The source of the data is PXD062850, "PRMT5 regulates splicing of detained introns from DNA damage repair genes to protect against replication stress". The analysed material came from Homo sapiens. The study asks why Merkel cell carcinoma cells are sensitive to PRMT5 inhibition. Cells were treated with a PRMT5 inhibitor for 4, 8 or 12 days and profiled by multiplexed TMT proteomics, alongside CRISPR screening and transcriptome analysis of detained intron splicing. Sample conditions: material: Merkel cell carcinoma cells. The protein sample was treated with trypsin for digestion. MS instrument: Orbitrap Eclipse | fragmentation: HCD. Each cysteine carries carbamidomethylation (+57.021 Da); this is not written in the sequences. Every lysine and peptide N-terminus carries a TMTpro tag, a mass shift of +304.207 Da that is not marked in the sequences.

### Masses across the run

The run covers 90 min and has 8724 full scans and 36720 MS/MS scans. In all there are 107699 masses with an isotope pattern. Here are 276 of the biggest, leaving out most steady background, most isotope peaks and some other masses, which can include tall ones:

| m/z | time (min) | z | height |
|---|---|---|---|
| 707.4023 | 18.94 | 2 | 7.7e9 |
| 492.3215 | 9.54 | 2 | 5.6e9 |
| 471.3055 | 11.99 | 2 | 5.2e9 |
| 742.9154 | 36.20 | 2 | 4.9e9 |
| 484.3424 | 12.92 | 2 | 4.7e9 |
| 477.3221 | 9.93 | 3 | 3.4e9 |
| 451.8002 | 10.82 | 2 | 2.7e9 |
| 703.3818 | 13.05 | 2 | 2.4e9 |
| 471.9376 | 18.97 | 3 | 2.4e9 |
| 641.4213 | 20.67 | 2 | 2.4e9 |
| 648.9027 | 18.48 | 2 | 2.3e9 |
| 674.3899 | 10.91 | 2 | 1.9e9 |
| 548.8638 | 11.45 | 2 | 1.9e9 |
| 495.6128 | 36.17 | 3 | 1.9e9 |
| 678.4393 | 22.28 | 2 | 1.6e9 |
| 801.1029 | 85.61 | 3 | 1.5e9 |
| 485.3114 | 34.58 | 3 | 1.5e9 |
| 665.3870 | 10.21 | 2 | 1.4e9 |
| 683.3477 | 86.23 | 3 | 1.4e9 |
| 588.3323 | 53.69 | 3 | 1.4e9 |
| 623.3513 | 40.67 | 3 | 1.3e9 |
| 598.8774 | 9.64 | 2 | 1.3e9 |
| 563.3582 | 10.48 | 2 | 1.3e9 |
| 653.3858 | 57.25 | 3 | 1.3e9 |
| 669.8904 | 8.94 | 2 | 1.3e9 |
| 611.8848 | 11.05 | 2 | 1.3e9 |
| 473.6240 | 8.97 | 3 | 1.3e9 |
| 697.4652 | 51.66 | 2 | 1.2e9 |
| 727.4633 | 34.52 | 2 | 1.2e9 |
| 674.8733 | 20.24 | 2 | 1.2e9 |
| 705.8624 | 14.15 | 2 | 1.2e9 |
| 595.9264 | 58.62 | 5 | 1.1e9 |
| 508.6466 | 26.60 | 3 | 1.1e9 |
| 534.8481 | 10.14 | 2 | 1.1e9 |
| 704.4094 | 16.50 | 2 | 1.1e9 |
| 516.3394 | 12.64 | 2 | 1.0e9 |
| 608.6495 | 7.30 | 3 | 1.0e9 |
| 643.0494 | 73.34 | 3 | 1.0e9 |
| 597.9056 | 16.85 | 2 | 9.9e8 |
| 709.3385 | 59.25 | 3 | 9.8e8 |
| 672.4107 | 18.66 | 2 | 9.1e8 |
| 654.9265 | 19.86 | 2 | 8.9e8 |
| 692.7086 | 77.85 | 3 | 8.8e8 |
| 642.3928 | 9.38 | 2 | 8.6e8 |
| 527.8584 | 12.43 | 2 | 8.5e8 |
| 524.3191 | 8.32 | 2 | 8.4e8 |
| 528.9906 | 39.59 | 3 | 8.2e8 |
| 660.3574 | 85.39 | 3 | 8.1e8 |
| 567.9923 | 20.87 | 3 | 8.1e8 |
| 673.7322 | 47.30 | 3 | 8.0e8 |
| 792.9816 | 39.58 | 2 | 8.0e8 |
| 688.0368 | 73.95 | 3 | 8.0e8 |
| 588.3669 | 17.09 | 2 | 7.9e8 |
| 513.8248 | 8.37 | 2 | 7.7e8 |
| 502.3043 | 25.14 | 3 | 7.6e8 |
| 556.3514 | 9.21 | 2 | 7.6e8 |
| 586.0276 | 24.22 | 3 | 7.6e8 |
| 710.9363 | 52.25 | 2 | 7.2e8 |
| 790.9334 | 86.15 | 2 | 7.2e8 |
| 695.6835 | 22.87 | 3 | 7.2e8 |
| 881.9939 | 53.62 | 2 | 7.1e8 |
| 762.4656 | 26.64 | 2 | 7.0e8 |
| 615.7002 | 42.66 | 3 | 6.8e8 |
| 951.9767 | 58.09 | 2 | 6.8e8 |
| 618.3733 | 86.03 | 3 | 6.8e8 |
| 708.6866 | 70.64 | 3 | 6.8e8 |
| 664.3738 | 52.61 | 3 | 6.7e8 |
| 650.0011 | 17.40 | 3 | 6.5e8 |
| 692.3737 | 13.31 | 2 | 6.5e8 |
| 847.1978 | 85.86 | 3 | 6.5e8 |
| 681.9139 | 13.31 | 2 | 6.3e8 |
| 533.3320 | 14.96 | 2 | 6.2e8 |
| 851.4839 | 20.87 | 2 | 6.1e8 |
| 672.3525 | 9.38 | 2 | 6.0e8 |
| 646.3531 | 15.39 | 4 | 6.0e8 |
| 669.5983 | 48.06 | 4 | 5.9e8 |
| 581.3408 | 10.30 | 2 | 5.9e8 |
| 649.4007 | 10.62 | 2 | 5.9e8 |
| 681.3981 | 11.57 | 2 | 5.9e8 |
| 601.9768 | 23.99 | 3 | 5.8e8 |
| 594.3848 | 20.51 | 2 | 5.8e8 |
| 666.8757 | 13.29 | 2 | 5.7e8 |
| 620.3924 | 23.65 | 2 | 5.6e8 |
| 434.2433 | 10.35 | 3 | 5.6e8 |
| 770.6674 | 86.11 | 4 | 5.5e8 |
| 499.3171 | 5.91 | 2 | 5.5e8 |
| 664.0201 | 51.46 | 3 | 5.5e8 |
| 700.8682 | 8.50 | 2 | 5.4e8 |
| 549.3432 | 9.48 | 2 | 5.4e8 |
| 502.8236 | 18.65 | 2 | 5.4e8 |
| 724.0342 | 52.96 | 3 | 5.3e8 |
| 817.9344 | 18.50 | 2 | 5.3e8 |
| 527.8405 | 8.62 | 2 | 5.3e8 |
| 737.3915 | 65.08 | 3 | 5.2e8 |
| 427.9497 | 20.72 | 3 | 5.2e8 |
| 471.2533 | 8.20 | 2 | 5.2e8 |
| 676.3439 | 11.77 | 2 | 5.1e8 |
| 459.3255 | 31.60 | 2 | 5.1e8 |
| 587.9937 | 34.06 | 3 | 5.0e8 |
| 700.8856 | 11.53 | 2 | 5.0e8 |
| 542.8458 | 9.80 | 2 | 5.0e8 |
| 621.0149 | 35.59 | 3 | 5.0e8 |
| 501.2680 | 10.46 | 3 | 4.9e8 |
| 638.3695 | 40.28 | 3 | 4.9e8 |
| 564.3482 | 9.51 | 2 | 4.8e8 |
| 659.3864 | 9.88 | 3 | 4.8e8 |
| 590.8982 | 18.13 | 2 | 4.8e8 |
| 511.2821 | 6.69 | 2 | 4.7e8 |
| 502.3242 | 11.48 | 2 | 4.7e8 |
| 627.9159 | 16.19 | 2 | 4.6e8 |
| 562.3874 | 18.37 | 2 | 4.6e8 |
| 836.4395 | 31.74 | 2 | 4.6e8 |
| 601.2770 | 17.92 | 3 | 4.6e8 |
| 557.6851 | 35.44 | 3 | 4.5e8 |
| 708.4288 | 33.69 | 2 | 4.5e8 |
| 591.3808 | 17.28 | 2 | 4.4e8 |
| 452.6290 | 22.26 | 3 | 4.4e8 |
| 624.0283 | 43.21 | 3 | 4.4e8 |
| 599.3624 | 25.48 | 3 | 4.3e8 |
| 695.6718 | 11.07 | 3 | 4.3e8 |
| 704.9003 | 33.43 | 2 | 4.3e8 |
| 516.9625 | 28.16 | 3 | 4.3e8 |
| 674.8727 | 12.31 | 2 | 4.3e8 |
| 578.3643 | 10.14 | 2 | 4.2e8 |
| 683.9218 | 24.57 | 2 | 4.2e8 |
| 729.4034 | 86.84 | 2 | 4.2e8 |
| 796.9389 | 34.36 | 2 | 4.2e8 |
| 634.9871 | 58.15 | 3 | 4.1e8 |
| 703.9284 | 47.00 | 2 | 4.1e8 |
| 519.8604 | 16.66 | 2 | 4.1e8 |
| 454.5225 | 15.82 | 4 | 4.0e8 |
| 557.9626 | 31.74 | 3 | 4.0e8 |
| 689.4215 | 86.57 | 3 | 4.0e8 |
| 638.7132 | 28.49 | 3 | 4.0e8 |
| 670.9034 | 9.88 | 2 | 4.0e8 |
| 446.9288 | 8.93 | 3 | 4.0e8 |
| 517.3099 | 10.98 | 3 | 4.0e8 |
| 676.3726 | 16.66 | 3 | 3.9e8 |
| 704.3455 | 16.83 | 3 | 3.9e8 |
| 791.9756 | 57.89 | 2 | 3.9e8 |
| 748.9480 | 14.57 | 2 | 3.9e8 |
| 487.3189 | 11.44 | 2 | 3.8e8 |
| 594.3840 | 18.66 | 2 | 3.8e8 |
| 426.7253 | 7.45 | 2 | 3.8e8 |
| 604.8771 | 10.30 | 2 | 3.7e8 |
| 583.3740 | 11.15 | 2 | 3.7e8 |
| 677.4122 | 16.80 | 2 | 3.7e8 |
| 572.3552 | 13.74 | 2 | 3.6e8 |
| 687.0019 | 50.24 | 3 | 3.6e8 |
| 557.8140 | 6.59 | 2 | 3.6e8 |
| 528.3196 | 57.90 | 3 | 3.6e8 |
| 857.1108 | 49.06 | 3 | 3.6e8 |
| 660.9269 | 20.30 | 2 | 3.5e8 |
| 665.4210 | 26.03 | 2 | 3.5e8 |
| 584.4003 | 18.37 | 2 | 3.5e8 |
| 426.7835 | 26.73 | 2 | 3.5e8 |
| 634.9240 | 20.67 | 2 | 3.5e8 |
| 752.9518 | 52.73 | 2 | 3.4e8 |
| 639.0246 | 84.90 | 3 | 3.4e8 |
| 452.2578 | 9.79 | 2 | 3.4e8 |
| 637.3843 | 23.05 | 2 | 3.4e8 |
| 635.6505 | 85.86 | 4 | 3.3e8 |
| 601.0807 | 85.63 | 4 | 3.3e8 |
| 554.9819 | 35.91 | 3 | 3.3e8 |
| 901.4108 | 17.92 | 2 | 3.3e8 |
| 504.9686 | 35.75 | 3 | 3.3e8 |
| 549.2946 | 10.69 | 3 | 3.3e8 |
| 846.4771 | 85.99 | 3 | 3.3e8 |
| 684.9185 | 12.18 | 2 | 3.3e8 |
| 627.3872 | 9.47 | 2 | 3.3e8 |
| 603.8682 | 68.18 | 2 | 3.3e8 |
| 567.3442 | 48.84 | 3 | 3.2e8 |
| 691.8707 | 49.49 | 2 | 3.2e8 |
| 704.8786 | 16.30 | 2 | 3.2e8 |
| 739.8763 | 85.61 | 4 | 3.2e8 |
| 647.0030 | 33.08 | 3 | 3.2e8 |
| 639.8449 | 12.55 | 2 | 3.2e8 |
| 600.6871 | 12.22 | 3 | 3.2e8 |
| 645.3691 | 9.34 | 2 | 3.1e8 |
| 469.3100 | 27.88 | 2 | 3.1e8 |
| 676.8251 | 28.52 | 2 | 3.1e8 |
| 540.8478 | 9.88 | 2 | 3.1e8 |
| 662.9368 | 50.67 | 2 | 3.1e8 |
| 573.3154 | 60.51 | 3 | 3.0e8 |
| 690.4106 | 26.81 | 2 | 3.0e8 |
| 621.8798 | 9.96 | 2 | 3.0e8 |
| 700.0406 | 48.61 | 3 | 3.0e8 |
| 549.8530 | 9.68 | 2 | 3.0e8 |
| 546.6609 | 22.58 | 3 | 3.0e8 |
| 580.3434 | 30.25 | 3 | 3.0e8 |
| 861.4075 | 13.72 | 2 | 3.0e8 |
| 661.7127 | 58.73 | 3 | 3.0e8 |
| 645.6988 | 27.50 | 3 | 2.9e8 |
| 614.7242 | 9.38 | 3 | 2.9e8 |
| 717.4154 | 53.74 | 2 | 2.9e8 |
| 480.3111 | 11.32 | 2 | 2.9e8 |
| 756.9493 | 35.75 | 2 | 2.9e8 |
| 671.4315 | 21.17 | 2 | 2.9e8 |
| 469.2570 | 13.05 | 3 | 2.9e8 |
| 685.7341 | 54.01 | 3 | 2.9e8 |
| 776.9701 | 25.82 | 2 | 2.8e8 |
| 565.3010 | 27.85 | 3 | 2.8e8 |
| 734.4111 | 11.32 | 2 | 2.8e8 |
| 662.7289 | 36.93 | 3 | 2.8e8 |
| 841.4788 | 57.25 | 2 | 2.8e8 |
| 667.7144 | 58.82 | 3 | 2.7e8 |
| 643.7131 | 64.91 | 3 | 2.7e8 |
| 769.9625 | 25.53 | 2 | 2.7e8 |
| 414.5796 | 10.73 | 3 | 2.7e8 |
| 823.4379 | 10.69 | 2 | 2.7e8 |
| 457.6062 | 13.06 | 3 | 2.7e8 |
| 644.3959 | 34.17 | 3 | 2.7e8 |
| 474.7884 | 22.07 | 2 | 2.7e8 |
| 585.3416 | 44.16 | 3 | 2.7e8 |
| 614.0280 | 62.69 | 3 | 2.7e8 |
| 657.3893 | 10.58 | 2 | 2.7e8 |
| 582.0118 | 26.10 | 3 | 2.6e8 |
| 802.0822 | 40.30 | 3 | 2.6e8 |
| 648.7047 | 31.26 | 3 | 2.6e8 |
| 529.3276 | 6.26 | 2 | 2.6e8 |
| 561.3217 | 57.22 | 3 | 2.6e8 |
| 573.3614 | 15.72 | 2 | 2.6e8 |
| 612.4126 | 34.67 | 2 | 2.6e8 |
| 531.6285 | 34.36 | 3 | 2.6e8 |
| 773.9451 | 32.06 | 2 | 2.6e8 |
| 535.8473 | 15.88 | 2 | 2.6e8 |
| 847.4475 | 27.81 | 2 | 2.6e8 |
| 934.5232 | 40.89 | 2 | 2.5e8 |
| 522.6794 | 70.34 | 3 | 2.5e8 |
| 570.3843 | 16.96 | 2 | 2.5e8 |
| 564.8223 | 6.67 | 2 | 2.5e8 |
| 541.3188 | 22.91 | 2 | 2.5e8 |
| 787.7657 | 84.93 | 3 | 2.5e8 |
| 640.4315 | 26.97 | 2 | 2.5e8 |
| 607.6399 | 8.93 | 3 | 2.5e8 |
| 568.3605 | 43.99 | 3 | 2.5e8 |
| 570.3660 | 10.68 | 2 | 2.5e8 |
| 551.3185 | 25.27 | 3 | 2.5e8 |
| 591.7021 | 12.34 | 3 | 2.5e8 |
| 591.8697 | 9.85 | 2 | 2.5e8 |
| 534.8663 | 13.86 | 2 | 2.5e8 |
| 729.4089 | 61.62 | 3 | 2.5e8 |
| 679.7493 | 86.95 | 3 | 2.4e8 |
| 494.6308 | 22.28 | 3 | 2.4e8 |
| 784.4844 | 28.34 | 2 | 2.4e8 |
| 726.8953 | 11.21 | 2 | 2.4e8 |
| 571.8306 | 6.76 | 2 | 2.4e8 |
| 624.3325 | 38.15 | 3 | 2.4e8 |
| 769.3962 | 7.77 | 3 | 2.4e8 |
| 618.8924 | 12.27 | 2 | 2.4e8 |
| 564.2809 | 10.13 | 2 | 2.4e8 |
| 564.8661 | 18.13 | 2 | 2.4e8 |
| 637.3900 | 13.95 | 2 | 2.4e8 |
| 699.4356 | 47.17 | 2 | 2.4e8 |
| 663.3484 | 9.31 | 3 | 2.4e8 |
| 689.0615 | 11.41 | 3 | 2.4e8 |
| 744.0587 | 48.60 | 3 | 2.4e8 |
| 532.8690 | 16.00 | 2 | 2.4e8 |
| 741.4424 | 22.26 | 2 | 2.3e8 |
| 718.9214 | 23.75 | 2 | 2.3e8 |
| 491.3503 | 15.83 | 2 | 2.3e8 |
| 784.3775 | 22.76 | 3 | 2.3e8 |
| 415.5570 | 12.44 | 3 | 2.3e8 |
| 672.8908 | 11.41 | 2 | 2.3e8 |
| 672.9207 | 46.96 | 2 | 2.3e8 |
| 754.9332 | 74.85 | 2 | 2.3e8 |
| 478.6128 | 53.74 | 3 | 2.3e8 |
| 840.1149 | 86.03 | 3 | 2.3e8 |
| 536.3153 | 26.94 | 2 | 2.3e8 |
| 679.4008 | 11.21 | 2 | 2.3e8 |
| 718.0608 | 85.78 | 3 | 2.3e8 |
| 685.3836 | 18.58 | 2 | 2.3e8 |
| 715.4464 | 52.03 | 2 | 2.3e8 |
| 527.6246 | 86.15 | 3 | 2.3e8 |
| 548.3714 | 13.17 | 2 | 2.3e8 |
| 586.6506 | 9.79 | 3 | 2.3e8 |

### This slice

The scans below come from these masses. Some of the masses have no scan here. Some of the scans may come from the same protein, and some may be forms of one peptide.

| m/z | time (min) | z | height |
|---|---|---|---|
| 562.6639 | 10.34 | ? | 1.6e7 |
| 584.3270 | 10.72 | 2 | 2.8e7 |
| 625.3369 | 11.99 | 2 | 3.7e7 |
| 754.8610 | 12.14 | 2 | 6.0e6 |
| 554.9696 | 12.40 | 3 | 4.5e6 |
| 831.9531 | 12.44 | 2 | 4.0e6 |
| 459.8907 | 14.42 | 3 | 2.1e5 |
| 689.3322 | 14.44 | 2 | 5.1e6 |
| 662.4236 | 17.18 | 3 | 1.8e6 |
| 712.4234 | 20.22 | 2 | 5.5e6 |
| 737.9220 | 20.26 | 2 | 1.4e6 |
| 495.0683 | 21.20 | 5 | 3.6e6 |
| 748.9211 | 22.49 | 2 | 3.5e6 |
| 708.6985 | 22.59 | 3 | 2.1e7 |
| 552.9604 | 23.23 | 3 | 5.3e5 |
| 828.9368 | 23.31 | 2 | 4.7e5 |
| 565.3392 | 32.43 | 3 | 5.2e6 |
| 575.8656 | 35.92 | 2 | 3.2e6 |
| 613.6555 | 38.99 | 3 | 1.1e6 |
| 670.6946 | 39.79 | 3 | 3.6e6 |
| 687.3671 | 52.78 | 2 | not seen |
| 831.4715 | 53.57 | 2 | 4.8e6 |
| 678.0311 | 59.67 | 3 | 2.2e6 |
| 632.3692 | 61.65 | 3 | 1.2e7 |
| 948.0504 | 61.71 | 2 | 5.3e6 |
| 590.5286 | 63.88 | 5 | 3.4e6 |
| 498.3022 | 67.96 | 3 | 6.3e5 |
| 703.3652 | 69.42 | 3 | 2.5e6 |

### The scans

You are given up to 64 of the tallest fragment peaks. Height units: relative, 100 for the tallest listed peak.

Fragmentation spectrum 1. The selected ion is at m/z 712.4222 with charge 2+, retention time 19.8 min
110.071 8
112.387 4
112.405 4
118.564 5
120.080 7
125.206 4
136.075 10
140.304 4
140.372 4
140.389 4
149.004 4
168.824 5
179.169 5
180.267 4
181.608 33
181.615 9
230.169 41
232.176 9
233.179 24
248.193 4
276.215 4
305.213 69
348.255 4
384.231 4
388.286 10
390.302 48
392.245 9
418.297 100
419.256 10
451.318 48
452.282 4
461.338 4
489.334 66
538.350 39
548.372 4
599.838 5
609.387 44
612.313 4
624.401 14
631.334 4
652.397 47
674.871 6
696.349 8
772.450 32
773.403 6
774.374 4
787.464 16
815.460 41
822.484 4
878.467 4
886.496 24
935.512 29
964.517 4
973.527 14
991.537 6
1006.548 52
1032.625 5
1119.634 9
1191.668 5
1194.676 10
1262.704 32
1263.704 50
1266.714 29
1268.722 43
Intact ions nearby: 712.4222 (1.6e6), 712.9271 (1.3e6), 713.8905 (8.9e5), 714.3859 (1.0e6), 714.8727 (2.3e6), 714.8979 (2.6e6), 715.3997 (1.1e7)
Ion assignments: 451.32: y1; 538.35: y2; 609.39: y3; 772.45: y4; 935.51: y5; 1006.55: y6; 418.30: b1; 489.33: b2; 652.40: b3; 815.46: b4; 886.50: b5; 973.53: b6; 390.30: a1; 461.34: a2; 624.40: a3; 787.46: a4; 136.08: Y immonium; 305.21: tag ion
Call: IAYYASK (secure)

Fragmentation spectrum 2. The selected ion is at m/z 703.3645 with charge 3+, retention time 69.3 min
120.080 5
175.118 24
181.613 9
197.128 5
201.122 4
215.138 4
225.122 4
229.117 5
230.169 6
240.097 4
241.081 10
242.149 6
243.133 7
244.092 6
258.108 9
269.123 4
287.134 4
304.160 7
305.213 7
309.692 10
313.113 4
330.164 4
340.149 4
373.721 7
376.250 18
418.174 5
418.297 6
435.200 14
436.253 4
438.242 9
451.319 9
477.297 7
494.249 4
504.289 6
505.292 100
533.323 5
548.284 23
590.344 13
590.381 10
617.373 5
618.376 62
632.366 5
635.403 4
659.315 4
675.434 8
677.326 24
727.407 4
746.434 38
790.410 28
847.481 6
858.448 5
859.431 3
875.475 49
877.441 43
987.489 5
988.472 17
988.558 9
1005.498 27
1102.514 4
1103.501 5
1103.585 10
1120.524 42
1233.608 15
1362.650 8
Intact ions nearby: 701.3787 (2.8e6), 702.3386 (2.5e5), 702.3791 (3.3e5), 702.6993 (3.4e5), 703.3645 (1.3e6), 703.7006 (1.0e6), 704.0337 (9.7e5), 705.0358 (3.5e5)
Ion assignments: 175.12: y1; 304.16: y2; 435.20: y3; 548.28: y4; 677.33: y5; 790.41: y6; 877.44: y7; 1005.50: y8; 1120.52: y9; 1233.61: y10; 1362.65: y11; 376.25: b1; 505.29: b2; 618.38: b3; 746.43: b4; 875.48: b5; 988.56: b6; 1103.59: b7; 287.13: y2-NH3; 418.17: y3-NH3; 659.32: y5-H2O; 330.16: y5-H2O++; 859.43: y7-H2O; 987.49: y8-H2O; 988.47: y8-NH3; 494.25: y8-H2O++; 1102.51: y9-H2O; 1103.50: y9-NH3; 858.45: b5-NH3; 477.30: a2; 590.38: a3; 847.48: a5; 201.12: int SL; 215.14: int EI-CO; 225.12: int EI-H2O; 229.12: int LD; 240.10: int QE-H2O; 242.15: int IQ; 243.13: int EI; 244.09: int DQ; 258.11: int QE; 305.21: tag ion
Call: AEIQELDQSLELMER (secure)

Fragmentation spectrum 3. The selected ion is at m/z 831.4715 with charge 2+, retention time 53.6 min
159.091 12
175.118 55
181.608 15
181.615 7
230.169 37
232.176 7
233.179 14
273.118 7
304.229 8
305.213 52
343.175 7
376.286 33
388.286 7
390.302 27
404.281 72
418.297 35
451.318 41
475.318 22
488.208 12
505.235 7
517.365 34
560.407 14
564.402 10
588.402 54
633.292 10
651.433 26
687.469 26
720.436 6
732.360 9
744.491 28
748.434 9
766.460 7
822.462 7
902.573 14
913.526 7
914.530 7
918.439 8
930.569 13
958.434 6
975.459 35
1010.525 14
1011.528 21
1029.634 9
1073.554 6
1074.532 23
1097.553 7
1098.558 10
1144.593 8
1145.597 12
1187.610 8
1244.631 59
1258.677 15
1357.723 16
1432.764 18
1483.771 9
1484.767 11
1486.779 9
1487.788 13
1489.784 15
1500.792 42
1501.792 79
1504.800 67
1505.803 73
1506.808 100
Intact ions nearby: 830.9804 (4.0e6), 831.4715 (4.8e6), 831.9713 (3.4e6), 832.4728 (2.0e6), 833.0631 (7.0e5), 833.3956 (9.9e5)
Ion assignments: 175.12: y1; 505.24: y4; 633.29: y5; 732.36: y6; 918.44: y7; 975.46: y8; 1074.53: y9; 1187.61: y10; 1244.63: y11; 418.30: b1; 475.32: b2; 588.40: b3; 687.47: b4; 744.49: b5; 930.57: b6; 1029.63: b7; 273.12: y2-NH3; 488.21: y4-NH3; 958.43: y8-NH3; 390.30: a1; 560.41: a3; 902.57: a6; 822.46: prec-H2O++; 343.18: int VGW; 159.09: W immonium; 305.21: tag ion
Call: LGLVGWVQNTDR (probable)

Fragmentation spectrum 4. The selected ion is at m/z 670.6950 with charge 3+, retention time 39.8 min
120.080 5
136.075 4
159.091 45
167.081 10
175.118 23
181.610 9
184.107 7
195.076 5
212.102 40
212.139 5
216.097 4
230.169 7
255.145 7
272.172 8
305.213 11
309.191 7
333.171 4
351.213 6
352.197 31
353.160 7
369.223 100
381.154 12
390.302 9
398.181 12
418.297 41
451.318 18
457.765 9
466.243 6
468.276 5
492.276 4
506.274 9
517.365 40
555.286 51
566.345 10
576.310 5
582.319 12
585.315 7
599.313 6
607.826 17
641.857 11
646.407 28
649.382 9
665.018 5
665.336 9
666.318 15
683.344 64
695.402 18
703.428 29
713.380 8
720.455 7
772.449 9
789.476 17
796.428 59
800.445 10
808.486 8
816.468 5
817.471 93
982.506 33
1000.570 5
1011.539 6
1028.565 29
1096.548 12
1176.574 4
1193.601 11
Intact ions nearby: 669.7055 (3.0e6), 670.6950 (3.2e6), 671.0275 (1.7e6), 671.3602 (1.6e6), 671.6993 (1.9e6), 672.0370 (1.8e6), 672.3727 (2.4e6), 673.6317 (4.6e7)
Ion assignments: 175.12: y1; 272.17: y2; 369.22: y3; 555.29: y5; 683.34: y6; 796.43: y7; 982.51: y8; 1096.55: y9; 1193.60: y10; 418.30: b1; 517.37: b2; 646.41: b3; 703.43: b4; 817.47: b5; 1028.57: b7; 255.15: y2-NH3; 351.21: y3-H2O; 352.20: y3-NH3; 665.34: y6-H2O; 666.32: y6-NH3; 333.17: y6-H2O++; 1176.57: y10-NH3; 800.45: b5-NH3; 1011.54: b7-NH3; 390.30: a1; 789.48: a5; 1000.57: a7; 665.02: prec-NH3+++; 184.11: int NP-CO; 212.10: int NP; 398.18: int PNW; 159.09: W immonium; 305.21: tag ion
Call: LVEGNPNWLQGEPPR (secure)

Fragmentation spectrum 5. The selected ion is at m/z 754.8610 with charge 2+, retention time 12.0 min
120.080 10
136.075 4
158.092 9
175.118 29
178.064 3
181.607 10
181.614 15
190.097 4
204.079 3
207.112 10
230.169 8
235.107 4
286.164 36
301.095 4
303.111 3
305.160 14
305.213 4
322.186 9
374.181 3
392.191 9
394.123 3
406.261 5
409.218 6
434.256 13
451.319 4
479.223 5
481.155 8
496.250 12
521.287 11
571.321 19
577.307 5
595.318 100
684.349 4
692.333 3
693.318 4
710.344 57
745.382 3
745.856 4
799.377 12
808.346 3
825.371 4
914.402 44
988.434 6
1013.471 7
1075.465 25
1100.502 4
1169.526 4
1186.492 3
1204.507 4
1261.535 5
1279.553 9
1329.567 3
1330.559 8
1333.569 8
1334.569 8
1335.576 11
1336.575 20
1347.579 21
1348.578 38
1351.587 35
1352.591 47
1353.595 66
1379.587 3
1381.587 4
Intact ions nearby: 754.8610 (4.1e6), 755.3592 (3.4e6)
Ion assignments: 175.12: y1; 322.19: y2; 409.22: y3; 496.25: y4; 595.32: y5; 710.34: y6; 825.37: y7; 988.43: y8; 1075.47: y9; 434.26: b1; 521.29: b2; 684.35: b3; 799.38: b4; 914.40: b5; 1013.47: b6; 1100.50: b7; 158.09: y1-NH3; 305.16: y2-NH3; 392.19: y3-NH3; 479.22: y4-NH3; 577.31: y5-H2O; 692.33: y6-H2O; 693.32: y6-NH3; 808.35: y7-NH3; 1169.53: b8-H2O; 406.26: a1; 745.86: prec-H2O++; 207.11: int SF-CO; 235.11: int SF; 394.12: int YDD; 481.16: int SYDD; 120.08: F immonium; 136.08: Y immonium; 305.21: tag ion
Call: ESYDDVSSFR (secure)

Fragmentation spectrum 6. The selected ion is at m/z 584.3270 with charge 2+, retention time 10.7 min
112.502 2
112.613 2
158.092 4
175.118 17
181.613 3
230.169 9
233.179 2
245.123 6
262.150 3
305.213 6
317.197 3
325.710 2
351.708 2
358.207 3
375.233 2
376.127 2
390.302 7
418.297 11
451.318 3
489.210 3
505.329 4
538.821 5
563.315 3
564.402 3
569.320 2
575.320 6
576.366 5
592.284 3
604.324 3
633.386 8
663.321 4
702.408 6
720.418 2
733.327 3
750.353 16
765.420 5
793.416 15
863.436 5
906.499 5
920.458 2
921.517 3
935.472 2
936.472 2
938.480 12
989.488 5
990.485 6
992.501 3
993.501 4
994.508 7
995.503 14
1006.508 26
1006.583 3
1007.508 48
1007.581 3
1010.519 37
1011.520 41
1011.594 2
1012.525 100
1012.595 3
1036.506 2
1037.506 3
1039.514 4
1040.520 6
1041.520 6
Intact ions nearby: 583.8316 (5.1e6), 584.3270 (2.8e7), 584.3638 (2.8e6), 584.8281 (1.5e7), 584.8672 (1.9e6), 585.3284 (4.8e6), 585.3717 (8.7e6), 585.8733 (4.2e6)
Ion assignments: 175.12: y1; 262.15: y2; 375.23: y3; 592.28: y5; 663.32: y6; 750.35: y7; 418.30: b1; 505.33: b2; 576.37: b3; 633.39: b4; 793.42: b5; 906.50: b6; 158.09: y1-NH3; 245.12: y2-NH3; 358.21: y3-NH3; 733.33: y7-NH3; 390.30: a1; 765.42: a5; 575.32: prec-H2O++; 376.13: int SAGC; 305.21: tag ion
Call: ISAGCLSR (secure)

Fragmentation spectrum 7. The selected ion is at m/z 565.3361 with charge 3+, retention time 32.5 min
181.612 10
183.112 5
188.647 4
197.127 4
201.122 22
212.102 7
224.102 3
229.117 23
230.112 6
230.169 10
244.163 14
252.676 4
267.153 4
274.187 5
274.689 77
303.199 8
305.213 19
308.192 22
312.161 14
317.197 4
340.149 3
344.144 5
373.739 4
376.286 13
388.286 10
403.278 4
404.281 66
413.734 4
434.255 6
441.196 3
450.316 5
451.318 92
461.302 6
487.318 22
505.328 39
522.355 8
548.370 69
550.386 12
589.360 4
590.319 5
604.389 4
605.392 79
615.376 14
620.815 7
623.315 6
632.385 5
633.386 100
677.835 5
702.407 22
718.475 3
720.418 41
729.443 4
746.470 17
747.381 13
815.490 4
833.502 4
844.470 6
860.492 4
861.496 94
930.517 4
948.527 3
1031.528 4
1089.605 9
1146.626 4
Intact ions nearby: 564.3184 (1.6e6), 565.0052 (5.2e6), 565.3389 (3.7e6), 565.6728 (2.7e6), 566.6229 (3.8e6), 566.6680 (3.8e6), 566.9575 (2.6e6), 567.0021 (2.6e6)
Ion assignments: 451.32: y1; 548.37: y2; 274.69: y2++; 605.39: y3; 303.20: y3++; 720.42: y4; 833.50: y5; 948.53: y6; 404.28: b1; 505.33: b2; 633.39: b3; 746.47: b4; 861.50: b5; 1089.61: b7; 1146.63: b8; 702.41: y4-H2O; 815.49: y5-H2O; 930.52: y6-H2O; 487.32: b2-H2O; 615.38: b3-H2O; 729.44: b4-NH3; 844.47: b5-NH3; 376.29: a1; 718.48: a4; 201.12: int LD-CO; 212.10: int TQ-H2O; 229.12: int LD; 230.11: int TQ; 344.14: int DLD; 305.21: tag ion
Call: VTQLDLDGPK (secure)

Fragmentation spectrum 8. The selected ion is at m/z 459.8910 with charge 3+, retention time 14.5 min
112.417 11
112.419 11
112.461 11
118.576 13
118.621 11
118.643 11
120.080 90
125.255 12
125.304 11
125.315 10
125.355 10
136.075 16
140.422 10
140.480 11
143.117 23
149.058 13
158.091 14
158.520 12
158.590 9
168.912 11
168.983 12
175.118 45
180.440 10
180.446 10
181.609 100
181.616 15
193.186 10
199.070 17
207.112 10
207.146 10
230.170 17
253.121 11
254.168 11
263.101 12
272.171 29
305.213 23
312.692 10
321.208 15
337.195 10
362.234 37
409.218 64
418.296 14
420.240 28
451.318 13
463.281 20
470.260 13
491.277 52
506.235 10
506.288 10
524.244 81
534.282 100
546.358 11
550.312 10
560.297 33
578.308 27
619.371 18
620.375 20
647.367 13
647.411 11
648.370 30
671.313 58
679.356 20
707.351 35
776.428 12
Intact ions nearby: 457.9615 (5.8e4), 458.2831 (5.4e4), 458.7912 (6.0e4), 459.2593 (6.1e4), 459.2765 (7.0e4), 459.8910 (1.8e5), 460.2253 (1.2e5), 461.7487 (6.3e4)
Ion assignments: 175.12: y1; 409.22: y3; 524.24: y4; 671.31: y5; 362.23: b1; 491.28: b2; 578.31: b3; 707.35: b4; 158.09: y1-NH3; 506.24: y4-H2O; 560.30: b3-H2O; 463.28: a2; 550.31: a3; 679.36: a4; 263.10: int FD; 120.08: F immonium; 305.21: tag ion
Call: GESEFDSFR (secure)

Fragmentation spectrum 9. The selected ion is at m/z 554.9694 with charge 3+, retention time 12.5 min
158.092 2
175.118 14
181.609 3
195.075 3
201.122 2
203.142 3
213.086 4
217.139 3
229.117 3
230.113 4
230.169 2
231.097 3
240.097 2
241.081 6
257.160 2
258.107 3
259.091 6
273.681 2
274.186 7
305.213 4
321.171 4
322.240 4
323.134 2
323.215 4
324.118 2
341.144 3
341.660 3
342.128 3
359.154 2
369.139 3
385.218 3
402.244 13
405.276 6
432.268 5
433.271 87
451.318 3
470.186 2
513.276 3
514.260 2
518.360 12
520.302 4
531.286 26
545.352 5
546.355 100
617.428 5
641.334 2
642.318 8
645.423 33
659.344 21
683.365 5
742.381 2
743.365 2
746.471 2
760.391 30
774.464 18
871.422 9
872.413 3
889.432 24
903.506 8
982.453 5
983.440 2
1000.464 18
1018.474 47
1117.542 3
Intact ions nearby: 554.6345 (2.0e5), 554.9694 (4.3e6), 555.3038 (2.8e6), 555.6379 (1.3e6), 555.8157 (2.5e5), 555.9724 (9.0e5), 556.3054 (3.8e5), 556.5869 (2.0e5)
Ion assignments: 175.12: y1; 274.19: y2; 402.24: y3; 531.29: y4; 659.34: y5; 760.39: y6; 889.43: y7; 1018.47: y8; 1117.54: y9; 433.27: b1; 546.36: b2; 645.42: b3; 774.46: b4; 903.51: b5; 158.09: y1-NH3; 257.16: y2-NH3; 385.22: y3-NH3; 513.28: y4-H2O; 514.26: y4-NH3; 641.33: y5-H2O; 642.32: y5-NH3; 321.17: y5-H2O++; 742.38: y6-H2O; 743.37: y6-NH3; 871.42: y7-H2O; 872.41: y7-NH3; 1000.46: y8-H2O; 405.28: a1; 518.36: a2; 617.43: a3; 746.47: a4; 201.12: int VE-CO; 213.09: int ET-H2O; 229.12: int VE; 230.11: int TQ; 231.10: int ET; 240.10: int QE-H2O; 241.08: int EE-H2O; 258.11: int QE; 259.09: int EE; 341.14: int ETQ-H2O; 359.15: int ETQ; 305.21: tag ion
Call: QLVEETQEQVR (secure)

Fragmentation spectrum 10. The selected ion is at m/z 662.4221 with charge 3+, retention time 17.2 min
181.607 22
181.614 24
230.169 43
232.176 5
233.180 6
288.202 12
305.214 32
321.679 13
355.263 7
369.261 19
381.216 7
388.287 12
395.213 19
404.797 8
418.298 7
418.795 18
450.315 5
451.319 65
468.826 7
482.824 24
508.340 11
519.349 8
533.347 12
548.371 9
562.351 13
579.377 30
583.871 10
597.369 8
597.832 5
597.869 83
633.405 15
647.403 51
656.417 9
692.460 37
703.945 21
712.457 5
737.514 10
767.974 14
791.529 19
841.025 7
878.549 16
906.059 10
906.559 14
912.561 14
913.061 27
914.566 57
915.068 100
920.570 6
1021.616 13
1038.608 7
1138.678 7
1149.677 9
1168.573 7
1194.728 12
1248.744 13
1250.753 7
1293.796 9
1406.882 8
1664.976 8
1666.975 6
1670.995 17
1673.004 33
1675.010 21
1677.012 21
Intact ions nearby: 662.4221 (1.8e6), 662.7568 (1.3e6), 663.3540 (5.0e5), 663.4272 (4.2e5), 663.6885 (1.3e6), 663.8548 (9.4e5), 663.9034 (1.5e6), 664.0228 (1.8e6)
Ion assignments: 451.32: y1; 579.38: y2; 692.46: y3; 791.53: y4; 920.57: y5; 1021.62: y6; 1149.68: y7; 1248.74: y8; 737.51: b1; 369.26: b1++; 418.80: b2++; 482.82: b3++; 533.35: b4++; 1194.73: b5; 597.87: b5++; 1293.80: b6; 647.40: b6++; 1406.88: b7; 703.95: b7++; 767.97: b8++; 562.35: y2-NH3; 656.42: prec-H2O+++; 305.21: tag ion
Call: KVQTEVLQK (secure)

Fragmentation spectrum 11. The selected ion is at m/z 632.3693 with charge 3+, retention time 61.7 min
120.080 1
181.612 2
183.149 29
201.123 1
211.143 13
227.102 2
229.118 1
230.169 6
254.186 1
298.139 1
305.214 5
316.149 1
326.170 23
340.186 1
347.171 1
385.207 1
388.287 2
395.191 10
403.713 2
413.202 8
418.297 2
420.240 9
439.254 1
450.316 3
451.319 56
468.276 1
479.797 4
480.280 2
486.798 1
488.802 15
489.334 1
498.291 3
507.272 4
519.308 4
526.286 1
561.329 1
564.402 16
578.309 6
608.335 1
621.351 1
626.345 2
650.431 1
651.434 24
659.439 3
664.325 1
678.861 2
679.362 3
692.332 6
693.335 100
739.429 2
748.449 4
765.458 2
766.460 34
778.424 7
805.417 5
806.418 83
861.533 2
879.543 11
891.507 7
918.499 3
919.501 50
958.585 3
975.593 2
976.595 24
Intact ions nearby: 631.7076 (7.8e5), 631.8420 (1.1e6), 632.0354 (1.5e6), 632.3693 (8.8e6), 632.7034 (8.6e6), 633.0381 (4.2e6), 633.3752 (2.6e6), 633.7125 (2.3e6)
Ion assignments: 451.32: y1; 564.40: y2; 651.43: y3; 766.46: y4; 879.54: y5; 976.60: y6; 488.80: y6++; 420.24: b1; 507.27: b2; 578.31: b3; 693.34: b4; 806.42: b5; 919.50: b6; 748.45: y4-H2O; 861.53: y5-H2O; 958.59: y6-H2O; 479.80: y6-H2O++; 778.42: a5; 891.51: a6; 183.15: int LP-CO; 201.12: int SL; 211.14: int LP; 229.12: int DL; 298.14: int LDS-H2O; 316.15: int LDS; 326.17: int PLD; 413.20: int PLDS; 439.25: int DLLP; 526.29: int PLDSL; 305.21: tag ion
Call: DSADLLPLDSLK (secure)

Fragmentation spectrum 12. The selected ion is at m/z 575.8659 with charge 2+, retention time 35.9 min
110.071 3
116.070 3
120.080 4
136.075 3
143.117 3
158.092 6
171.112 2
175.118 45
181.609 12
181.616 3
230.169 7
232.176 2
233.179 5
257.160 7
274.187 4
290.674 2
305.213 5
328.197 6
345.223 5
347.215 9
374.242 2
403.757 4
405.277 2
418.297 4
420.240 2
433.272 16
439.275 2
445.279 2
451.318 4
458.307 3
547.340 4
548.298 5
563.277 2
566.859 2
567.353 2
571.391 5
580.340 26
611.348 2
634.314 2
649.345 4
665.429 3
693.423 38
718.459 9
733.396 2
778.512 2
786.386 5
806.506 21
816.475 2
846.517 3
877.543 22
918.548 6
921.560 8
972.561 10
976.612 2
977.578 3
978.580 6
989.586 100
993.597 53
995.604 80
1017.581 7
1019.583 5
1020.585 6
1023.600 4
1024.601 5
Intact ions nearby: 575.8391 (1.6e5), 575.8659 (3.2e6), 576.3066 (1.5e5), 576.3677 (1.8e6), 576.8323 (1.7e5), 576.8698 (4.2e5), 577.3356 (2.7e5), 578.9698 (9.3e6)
Ion assignments: 175.12: y1; 274.19: y2; 345.22: y3; 458.31: y4; 571.39: y5; 718.46: y6; 433.27: b1; 580.34: b2; 693.42: b3; 806.51: b4; 877.54: b5; 976.61: b6; 158.09: y1-NH3; 257.16: y2-NH3; 328.20: y3-NH3; 405.28: a1; 665.43: a3; 778.51: a4; 566.86: prec-H2O++; 567.35: prec-NH3++; 374.24: int FLI; 445.28: int FLIA; 120.08: F immonium; 305.21: tag ion
Call: QFLIAVR (secure)

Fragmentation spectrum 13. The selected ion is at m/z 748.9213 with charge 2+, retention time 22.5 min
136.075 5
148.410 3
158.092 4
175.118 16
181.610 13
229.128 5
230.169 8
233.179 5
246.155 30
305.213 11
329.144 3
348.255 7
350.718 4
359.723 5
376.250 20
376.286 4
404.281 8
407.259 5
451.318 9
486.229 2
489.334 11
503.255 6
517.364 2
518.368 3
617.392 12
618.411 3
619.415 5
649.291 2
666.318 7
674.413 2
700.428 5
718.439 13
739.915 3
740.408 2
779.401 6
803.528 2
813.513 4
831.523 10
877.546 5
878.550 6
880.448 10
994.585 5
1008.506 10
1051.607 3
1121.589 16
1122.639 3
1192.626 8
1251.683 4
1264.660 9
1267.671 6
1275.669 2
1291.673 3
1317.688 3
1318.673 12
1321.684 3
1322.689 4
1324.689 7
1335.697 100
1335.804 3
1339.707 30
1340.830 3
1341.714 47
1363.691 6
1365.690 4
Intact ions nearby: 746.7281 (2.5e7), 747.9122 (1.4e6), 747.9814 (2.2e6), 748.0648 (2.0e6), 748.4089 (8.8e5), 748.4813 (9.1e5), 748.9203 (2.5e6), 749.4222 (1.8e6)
Ion assignments: 175.12: y1; 246.16: y2; 503.26: y5; 666.32: y6; 779.40: y7; 880.45: y8; 1008.51: y9; 1121.59: y10; 376.25: b1; 489.33: b2; 617.39: b3; 718.44: b4; 831.52: b5; 994.59: b6; 1051.61: b7; 1122.64: b8; 1251.68: b9; 158.09: y1-NH3; 229.13: y2-NH3; 486.23: y5-NH3; 649.29: y6-NH3; 700.43: b4-H2O; 813.51: b5-H2O; 348.26: a1; 803.53: a5; 739.92: prec-H2O++; 740.41: prec-NH3++; 329.14: int GAEA; 136.08: Y immonium; 305.21: tag ion
Call: ALQTIYGAEAR (secure)

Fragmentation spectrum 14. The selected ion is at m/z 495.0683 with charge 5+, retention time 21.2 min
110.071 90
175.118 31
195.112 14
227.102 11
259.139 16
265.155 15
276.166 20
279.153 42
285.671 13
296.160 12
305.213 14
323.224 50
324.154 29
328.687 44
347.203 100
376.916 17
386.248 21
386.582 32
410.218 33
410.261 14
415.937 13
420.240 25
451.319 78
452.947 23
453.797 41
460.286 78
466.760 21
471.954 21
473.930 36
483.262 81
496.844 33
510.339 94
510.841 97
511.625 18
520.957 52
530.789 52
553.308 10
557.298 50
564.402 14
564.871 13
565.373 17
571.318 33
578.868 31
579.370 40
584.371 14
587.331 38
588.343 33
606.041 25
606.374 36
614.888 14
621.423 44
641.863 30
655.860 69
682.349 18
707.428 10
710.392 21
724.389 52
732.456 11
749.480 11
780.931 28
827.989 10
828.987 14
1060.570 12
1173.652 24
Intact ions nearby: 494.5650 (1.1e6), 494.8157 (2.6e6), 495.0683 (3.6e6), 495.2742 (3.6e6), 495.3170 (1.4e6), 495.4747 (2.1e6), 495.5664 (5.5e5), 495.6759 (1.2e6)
Ion assignments: 175.12: y1; 276.17: y2; 347.20: y3; 460.29: y4; 588.34: y5; 420.24: b1; 557.30: b2; 279.15: b2++; 328.69: b3++; 410.22: b4++; 466.76: b5++; 1060.57: b6; 530.79: b6++; 1173.65: b7; 587.33: b7++; 655.86: b8++; 724.39: b9++; 483.26: b9+++; 780.93: b10++; 520.96: b10+++; 553.31: b11+++; 259.14: y2-NH3; 571.32: y5-NH3; 285.67: y5-H2O++; 195.11: int PP; 227.10: int PE; 324.15: int PPE; 110.07: H immonium; 305.21: tag ion
Call: DHVYLQLHHLPPEQLATR (probable)

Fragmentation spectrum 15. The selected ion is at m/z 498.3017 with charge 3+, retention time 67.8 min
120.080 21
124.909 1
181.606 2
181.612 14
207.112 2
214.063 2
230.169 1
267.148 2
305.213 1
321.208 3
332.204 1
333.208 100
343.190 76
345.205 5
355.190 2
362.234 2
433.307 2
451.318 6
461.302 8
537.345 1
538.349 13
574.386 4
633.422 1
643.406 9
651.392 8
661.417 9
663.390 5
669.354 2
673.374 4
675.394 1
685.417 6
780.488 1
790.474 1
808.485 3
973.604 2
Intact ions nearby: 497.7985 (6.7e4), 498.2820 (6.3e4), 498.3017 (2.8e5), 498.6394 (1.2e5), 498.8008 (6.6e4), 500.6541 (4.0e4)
Ion assignments: 451.32: y1; 538.35: y2; 685.42: y3; 362.23: b1; 461.30: b2; 574.39: b3; 661.42: b4; 808.49: b5; 643.41: b4-H2O; 790.47: b5-H2O; 433.31: a2; 633.42: a4; 780.49: a5; 120.08: F immonium; 305.21: tag ion
Call: GVLSFFSK (probable)

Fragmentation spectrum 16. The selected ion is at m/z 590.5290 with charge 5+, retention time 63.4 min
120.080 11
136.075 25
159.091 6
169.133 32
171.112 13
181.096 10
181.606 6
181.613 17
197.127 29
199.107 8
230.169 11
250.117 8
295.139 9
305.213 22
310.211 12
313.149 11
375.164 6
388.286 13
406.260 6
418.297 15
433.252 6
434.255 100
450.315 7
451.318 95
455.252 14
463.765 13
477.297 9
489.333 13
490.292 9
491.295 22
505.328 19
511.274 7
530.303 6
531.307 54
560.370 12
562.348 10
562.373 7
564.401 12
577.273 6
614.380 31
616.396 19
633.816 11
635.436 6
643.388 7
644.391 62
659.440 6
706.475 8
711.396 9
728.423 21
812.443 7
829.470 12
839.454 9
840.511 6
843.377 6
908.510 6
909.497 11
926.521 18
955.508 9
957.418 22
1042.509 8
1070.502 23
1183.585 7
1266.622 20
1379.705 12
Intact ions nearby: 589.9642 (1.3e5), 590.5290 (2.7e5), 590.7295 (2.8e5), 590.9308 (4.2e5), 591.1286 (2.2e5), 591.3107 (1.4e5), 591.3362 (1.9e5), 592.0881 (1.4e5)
Ion assignments: 451.32: y1; 614.38: y2; 728.42: y3; 829.47: y4; 926.52: y5; 463.77: y5++; 434.26: b1; 531.31: b2; 644.39: b3; 840.51: b5; 955.51: b15++; 711.40: y3-NH3; 812.44: y4-NH3; 908.51: y5-H2O; 909.50: y5-NH3; 455.25: y5-NH3++; 406.26: a1; 616.40: a3; 169.13: int PV-CO; 171.11: int GI; 181.10: int PT-H2O; 197.13: int PV; 199.11: int PT; 295.14: int PTN-H2O; 310.21: int IPV; 313.15: int PTN; 136.08: Y immonium; 305.21: tag ion
Call: EPIPVLPTVHYNMGGIPTNYK (secure)

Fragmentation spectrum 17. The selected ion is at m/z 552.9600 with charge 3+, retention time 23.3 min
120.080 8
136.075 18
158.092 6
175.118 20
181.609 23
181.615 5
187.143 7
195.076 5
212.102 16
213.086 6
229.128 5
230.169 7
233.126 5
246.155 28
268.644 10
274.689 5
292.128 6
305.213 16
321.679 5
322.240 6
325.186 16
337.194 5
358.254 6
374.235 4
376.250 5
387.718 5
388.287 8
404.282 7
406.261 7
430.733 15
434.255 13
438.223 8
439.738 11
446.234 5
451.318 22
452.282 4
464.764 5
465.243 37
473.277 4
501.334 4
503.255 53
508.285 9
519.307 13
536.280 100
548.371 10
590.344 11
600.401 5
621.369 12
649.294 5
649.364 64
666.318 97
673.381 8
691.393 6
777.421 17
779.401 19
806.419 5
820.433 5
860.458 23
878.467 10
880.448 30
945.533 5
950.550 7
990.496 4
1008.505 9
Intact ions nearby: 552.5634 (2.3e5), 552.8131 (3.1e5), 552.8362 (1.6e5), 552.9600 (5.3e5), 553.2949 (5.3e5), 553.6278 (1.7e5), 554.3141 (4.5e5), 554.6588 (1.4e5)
Relative to scan 13, the neutral mass is about 160.03 Da heavier. The peaks in common include that scan's y1, y2, y5, y6, y7, y8 and y9. Shifted by that mass: that scan's b1 to 536.28 (b2 here), b2 to 649.36 (b3 here), b3 to 777.42 (b4 here), b4 to 878.47 (b5 here).
Ion assignments: 175.12: y1; 246.16: y2; 446.23: y4; 503.26: y5; 666.32: y6; 779.40: y7; 880.45: y8; 1008.51: y9; 465.24: b1; 536.28: b2; 649.36: b3; 777.42: b4; 878.47: b5; 158.09: y1-NH3; 229.13: y2-NH3; 649.29: y6-NH3; 990.50: y9-H2O; 860.46: b5-H2O; 508.29: a2; 621.37: a3; 292.13: int YGA; 136.08: Y immonium; 305.21: tag ion
Call: CALQTIYGAEAR (secure)

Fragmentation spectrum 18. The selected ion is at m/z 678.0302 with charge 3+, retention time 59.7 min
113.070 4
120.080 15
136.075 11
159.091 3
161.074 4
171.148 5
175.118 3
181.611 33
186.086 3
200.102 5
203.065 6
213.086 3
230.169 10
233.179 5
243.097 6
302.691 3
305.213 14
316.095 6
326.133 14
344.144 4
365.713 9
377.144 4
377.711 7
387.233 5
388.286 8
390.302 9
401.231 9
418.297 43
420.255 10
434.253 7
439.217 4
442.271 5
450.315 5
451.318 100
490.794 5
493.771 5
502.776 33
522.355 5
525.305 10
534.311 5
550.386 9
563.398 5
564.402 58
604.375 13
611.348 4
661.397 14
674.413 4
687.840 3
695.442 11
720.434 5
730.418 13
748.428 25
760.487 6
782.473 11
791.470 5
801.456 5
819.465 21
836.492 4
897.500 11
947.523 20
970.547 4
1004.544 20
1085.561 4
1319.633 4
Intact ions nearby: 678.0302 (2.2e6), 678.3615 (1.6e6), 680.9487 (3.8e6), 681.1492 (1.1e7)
Ion assignments: 451.32: y1; 564.40: y2; 695.44: y3; 782.47: y4; 897.50: y5; 1085.56: y7; 418.30: b1; 604.38: b2; 661.40: b3; 748.43: b4; 819.47: b5; 947.52: b6; 1004.54: b7; 730.42: b4-H2O; 801.46: b5-H2O; 1319.63: b10-H2O; 390.30: a1; 720.43: a4; 791.47: a5; 186.09: int QG; 200.10: int AQ; 203.07: int DS; 159.09: W immonium; 305.21: tag ion
Call: IWGSAQGMDSMLK (secure)

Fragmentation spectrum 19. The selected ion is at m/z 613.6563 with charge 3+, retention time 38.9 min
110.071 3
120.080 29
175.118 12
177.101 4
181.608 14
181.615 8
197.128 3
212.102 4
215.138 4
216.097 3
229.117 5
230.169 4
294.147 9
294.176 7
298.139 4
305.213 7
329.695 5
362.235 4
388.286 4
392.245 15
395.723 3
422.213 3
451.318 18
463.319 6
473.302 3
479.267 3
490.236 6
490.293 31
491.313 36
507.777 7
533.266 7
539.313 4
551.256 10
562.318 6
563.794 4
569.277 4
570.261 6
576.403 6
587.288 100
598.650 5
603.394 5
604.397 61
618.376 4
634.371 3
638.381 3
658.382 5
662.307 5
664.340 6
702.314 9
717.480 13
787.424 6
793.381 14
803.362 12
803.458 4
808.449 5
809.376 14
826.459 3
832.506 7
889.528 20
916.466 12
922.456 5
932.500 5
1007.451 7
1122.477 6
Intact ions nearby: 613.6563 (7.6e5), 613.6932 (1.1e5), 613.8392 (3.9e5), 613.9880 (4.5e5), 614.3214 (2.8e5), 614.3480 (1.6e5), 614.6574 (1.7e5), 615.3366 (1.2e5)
Ion assignments: 175.12: y1; 490.24: y4; 587.29: y5; 294.15: y5++; 702.31: y6; 803.36: y7; 1007.45: y9; 1122.48: y10; 392.25: b1; 491.31: b2; 604.40: b3; 717.48: b4; 832.51: b5; 889.53: b6; 569.28: y5-H2O; 570.26: y5-NH3; 473.30: b2-H2O; 463.32: a2; 576.40: a3; 229.12: int ID; 120.08: F immonium; 305.21: tag ion
Call: SVLIDGFTDPSNNR (secure)

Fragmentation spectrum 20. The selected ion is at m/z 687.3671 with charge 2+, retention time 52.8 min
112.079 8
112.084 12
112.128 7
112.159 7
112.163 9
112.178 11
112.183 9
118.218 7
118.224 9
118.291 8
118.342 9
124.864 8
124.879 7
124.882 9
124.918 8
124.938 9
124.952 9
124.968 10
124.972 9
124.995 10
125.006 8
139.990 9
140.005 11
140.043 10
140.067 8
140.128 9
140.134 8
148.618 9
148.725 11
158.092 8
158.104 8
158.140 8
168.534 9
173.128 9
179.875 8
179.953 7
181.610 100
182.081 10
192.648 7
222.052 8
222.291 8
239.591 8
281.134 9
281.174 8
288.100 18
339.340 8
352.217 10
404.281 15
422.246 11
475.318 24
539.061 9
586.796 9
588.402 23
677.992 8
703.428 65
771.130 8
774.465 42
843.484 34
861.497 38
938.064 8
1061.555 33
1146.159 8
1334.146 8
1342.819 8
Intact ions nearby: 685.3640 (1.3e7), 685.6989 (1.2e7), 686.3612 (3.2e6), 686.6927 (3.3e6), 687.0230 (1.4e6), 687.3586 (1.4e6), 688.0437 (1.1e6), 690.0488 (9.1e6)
Ion assignments: 182.08: y1; 404.28: b1; 475.32: b2; 588.40: b3; 703.43: b4; 774.47: b5; 861.50: b6; 843.48: b6-H2O; 1061.56: b8-H2O
Call: VAIDASMSIY (secure)

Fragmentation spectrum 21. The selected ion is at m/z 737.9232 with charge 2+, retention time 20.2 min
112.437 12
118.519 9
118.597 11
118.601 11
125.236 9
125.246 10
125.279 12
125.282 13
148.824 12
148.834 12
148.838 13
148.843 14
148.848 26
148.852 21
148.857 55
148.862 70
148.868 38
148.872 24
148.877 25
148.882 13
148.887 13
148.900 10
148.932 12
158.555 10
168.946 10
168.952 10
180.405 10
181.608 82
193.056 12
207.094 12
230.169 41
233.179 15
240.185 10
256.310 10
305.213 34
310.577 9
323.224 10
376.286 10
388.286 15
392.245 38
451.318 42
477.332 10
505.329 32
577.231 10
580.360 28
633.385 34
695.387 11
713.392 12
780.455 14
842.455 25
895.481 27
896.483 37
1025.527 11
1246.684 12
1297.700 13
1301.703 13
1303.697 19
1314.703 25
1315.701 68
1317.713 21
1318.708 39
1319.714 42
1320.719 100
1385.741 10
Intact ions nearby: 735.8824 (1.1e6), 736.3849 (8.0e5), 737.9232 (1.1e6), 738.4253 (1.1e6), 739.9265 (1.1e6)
Ion assignments: 451.32: y1; 580.36: y2; 695.39: y3; 842.46: y4; 392.25: b1; 505.33: b2; 633.39: b3; 780.46: b4; 895.48: b5; 477.33: a2; 305.21: tag ion
Call: SLQFDEK (secure)

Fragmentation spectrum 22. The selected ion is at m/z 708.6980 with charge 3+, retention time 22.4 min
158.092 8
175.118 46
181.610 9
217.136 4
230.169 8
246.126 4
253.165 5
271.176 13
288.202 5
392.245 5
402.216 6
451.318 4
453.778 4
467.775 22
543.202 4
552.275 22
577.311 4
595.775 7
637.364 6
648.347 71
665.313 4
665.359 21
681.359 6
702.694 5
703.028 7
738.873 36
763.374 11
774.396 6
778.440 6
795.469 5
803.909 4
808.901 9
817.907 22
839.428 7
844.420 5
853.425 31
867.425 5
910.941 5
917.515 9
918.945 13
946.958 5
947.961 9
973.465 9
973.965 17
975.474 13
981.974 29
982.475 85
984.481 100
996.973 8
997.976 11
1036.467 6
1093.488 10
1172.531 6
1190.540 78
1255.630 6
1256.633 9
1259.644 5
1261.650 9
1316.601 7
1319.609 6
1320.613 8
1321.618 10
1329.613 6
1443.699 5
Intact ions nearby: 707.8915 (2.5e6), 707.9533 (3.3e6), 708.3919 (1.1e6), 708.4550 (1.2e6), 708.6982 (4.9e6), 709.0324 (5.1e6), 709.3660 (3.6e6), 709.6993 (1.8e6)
Ion assignments: 175.12: y1; 288.20: y2; 577.31: y5; 648.35: y6; 763.37: y7; 1036.47: y10; 1093.49: y11; 1190.54: y12; 595.78: y12++; 392.25: b1; 552.28: b2; 665.36: b3; 778.44: b4; 467.78: b5++; 681.36: b10++; 738.87: b11++; 774.40: b12++; 817.91: b13++; 853.43: b14++; 918.95: b15++; 158.09: y1-NH3; 271.18: y2-NH3; 402.22: y3-NH3; 1172.53: y12-H2O; 1329.61: y13-NH3; 665.31: y13-NH3++; 917.52: b5-NH3; 808.90: b13-H2O++; 844.42: b14-H2O++; 637.36: a3; 702.69: prec-H2O+++; 703.03: prec-NH3+++; 543.20: int PGGSED
Call: SCILRPGGSEDASAMLR (secure)

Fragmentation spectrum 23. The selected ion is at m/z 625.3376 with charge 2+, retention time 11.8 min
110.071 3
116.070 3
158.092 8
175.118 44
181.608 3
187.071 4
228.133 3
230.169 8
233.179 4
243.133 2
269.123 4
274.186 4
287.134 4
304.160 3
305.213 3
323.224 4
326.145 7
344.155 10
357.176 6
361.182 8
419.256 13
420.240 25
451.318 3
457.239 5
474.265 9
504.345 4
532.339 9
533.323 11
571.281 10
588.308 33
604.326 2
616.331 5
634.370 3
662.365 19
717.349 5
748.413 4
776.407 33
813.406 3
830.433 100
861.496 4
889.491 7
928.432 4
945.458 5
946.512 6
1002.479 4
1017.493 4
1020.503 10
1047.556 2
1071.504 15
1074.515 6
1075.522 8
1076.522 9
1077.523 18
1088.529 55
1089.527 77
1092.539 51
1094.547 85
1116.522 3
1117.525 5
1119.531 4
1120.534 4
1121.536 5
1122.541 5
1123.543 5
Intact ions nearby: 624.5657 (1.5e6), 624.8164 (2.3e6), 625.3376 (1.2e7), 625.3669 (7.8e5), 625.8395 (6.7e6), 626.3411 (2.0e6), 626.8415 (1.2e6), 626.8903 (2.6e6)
Ion assignments: 175.12: y1; 304.16: y2; 361.18: y3; 474.27: y4; 588.31: y5; 717.35: y6; 830.43: y7; 420.24: b1; 533.32: b2; 662.37: b3; 776.41: b4; 889.49: b5; 946.51: b6; 158.09: y1-NH3; 287.13: y2-NH3; 344.16: y3-NH3; 457.24: y4-NH3; 571.28: y5-NH3; 813.41: y7-NH3; 634.37: a3; 748.41: a4; 861.50: a5; 616.33: prec-H2O++; 187.07: int GE; 228.13: int NL; 243.13: int LE; 357.18: int LEN; 305.21: tag ion
Call: DLENLGER (secure)

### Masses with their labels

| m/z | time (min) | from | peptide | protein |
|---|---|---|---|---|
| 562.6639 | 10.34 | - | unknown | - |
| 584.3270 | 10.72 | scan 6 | ISAGCLSR | NRIP2 |
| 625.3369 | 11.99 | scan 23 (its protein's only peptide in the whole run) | DLENLGER | MRPS6 (rests on one peptide) |
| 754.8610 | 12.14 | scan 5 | ESYDDVSSFR | EBNA1BP2 |
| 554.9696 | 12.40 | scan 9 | QLVEETQEQVR | HAUS5 |
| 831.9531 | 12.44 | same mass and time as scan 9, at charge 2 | QLVEETQEQVR | HAUS5 |
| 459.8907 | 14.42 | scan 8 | GESEFDSFR | YTHDC2 |
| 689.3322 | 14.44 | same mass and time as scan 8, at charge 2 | GESEFDSFR | YTHDC2 |
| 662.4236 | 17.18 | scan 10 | KVQTEVLQK | EBNA1BP2 |
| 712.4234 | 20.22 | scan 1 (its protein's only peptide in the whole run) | IAYYASK | TMEM230 (rests on one peptide) |
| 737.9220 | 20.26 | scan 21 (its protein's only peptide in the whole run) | SLQFDEK | RPAIN (rests on one peptide) |
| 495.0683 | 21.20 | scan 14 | DHVYLQLHHLPPEQLATR | SDHA |
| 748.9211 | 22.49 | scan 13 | ALQTIYGAEAR | SDHA |
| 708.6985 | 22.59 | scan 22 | SCILRPGGSEDASAMLR | THOP1 |
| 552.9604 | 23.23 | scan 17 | CALQTIYGAEAR | SDHA |
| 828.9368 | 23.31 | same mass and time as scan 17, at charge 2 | CALQTIYGAEAR | SDHA |
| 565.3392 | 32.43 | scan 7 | VTQLDLDGPK | PDAP1 |
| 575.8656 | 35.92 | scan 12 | QFLIAVR | FEN1 |
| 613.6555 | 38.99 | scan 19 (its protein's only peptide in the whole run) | SVLIDGFTDPSNNR | SMAD9 (rests on one peptide) |
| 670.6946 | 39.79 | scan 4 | LVEGNPNWLQGEPPR | NRIP2 |
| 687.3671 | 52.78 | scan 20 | VAIDASMSIY | FEN1 |
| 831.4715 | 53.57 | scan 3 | LGLVGWVQNTDR | ACYP1 |
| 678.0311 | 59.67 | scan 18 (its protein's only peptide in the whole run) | IWGSAQGMDSMLK | CDYL (rests on one peptide) |
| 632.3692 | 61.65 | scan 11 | DSADLLPLDSLK | NRIP2 |
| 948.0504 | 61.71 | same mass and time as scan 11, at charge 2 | DSADLLPLDSLK | NRIP2 |
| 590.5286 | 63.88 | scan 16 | EPIPVLPTVHYNMGGIPTNYK | SDHA |
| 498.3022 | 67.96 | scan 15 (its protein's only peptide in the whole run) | GVLSFFSK | POLI (rests on one peptide) |
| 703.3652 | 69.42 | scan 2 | AEIQELDQSLELMER | HAUS5 |

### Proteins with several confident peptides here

- Scans 2 and 9: 2 peptides of HAUS augmin-like complex subunit 5 (HAUS5, O94927). These scans cover residues 89-103 and 391-401 of its 633 residues.
- Scans 4, 6 and 11: 3 peptides of Nuclear receptor-interacting protein 2 (NRIP2, Q9BQI9). These scans cover residues 95-106, 124-138 and 184-191 of its 281 residues.
- Scans 5 and 10: 2 peptides of Probable rRNA-processing protein EBP2 (EBNA1BP2, Q99848). These scans cover residues 179-187 and 263-272 of its 306 residues.
- Scans 12 and 20: 2 peptides of Flap endonuclease 1 (FEN1, P39748). These scans cover residues 31-47 of its 380 residues.
- Scans 13, 14, 16 and 17: 4 peptides of Succinate dehydrogenase [ubiquinone] flavoprotein subunit, mitochondrial (SDHA, P31040). These scans cover residues 362-379, 398-418 and 574-585 of its 664 residues.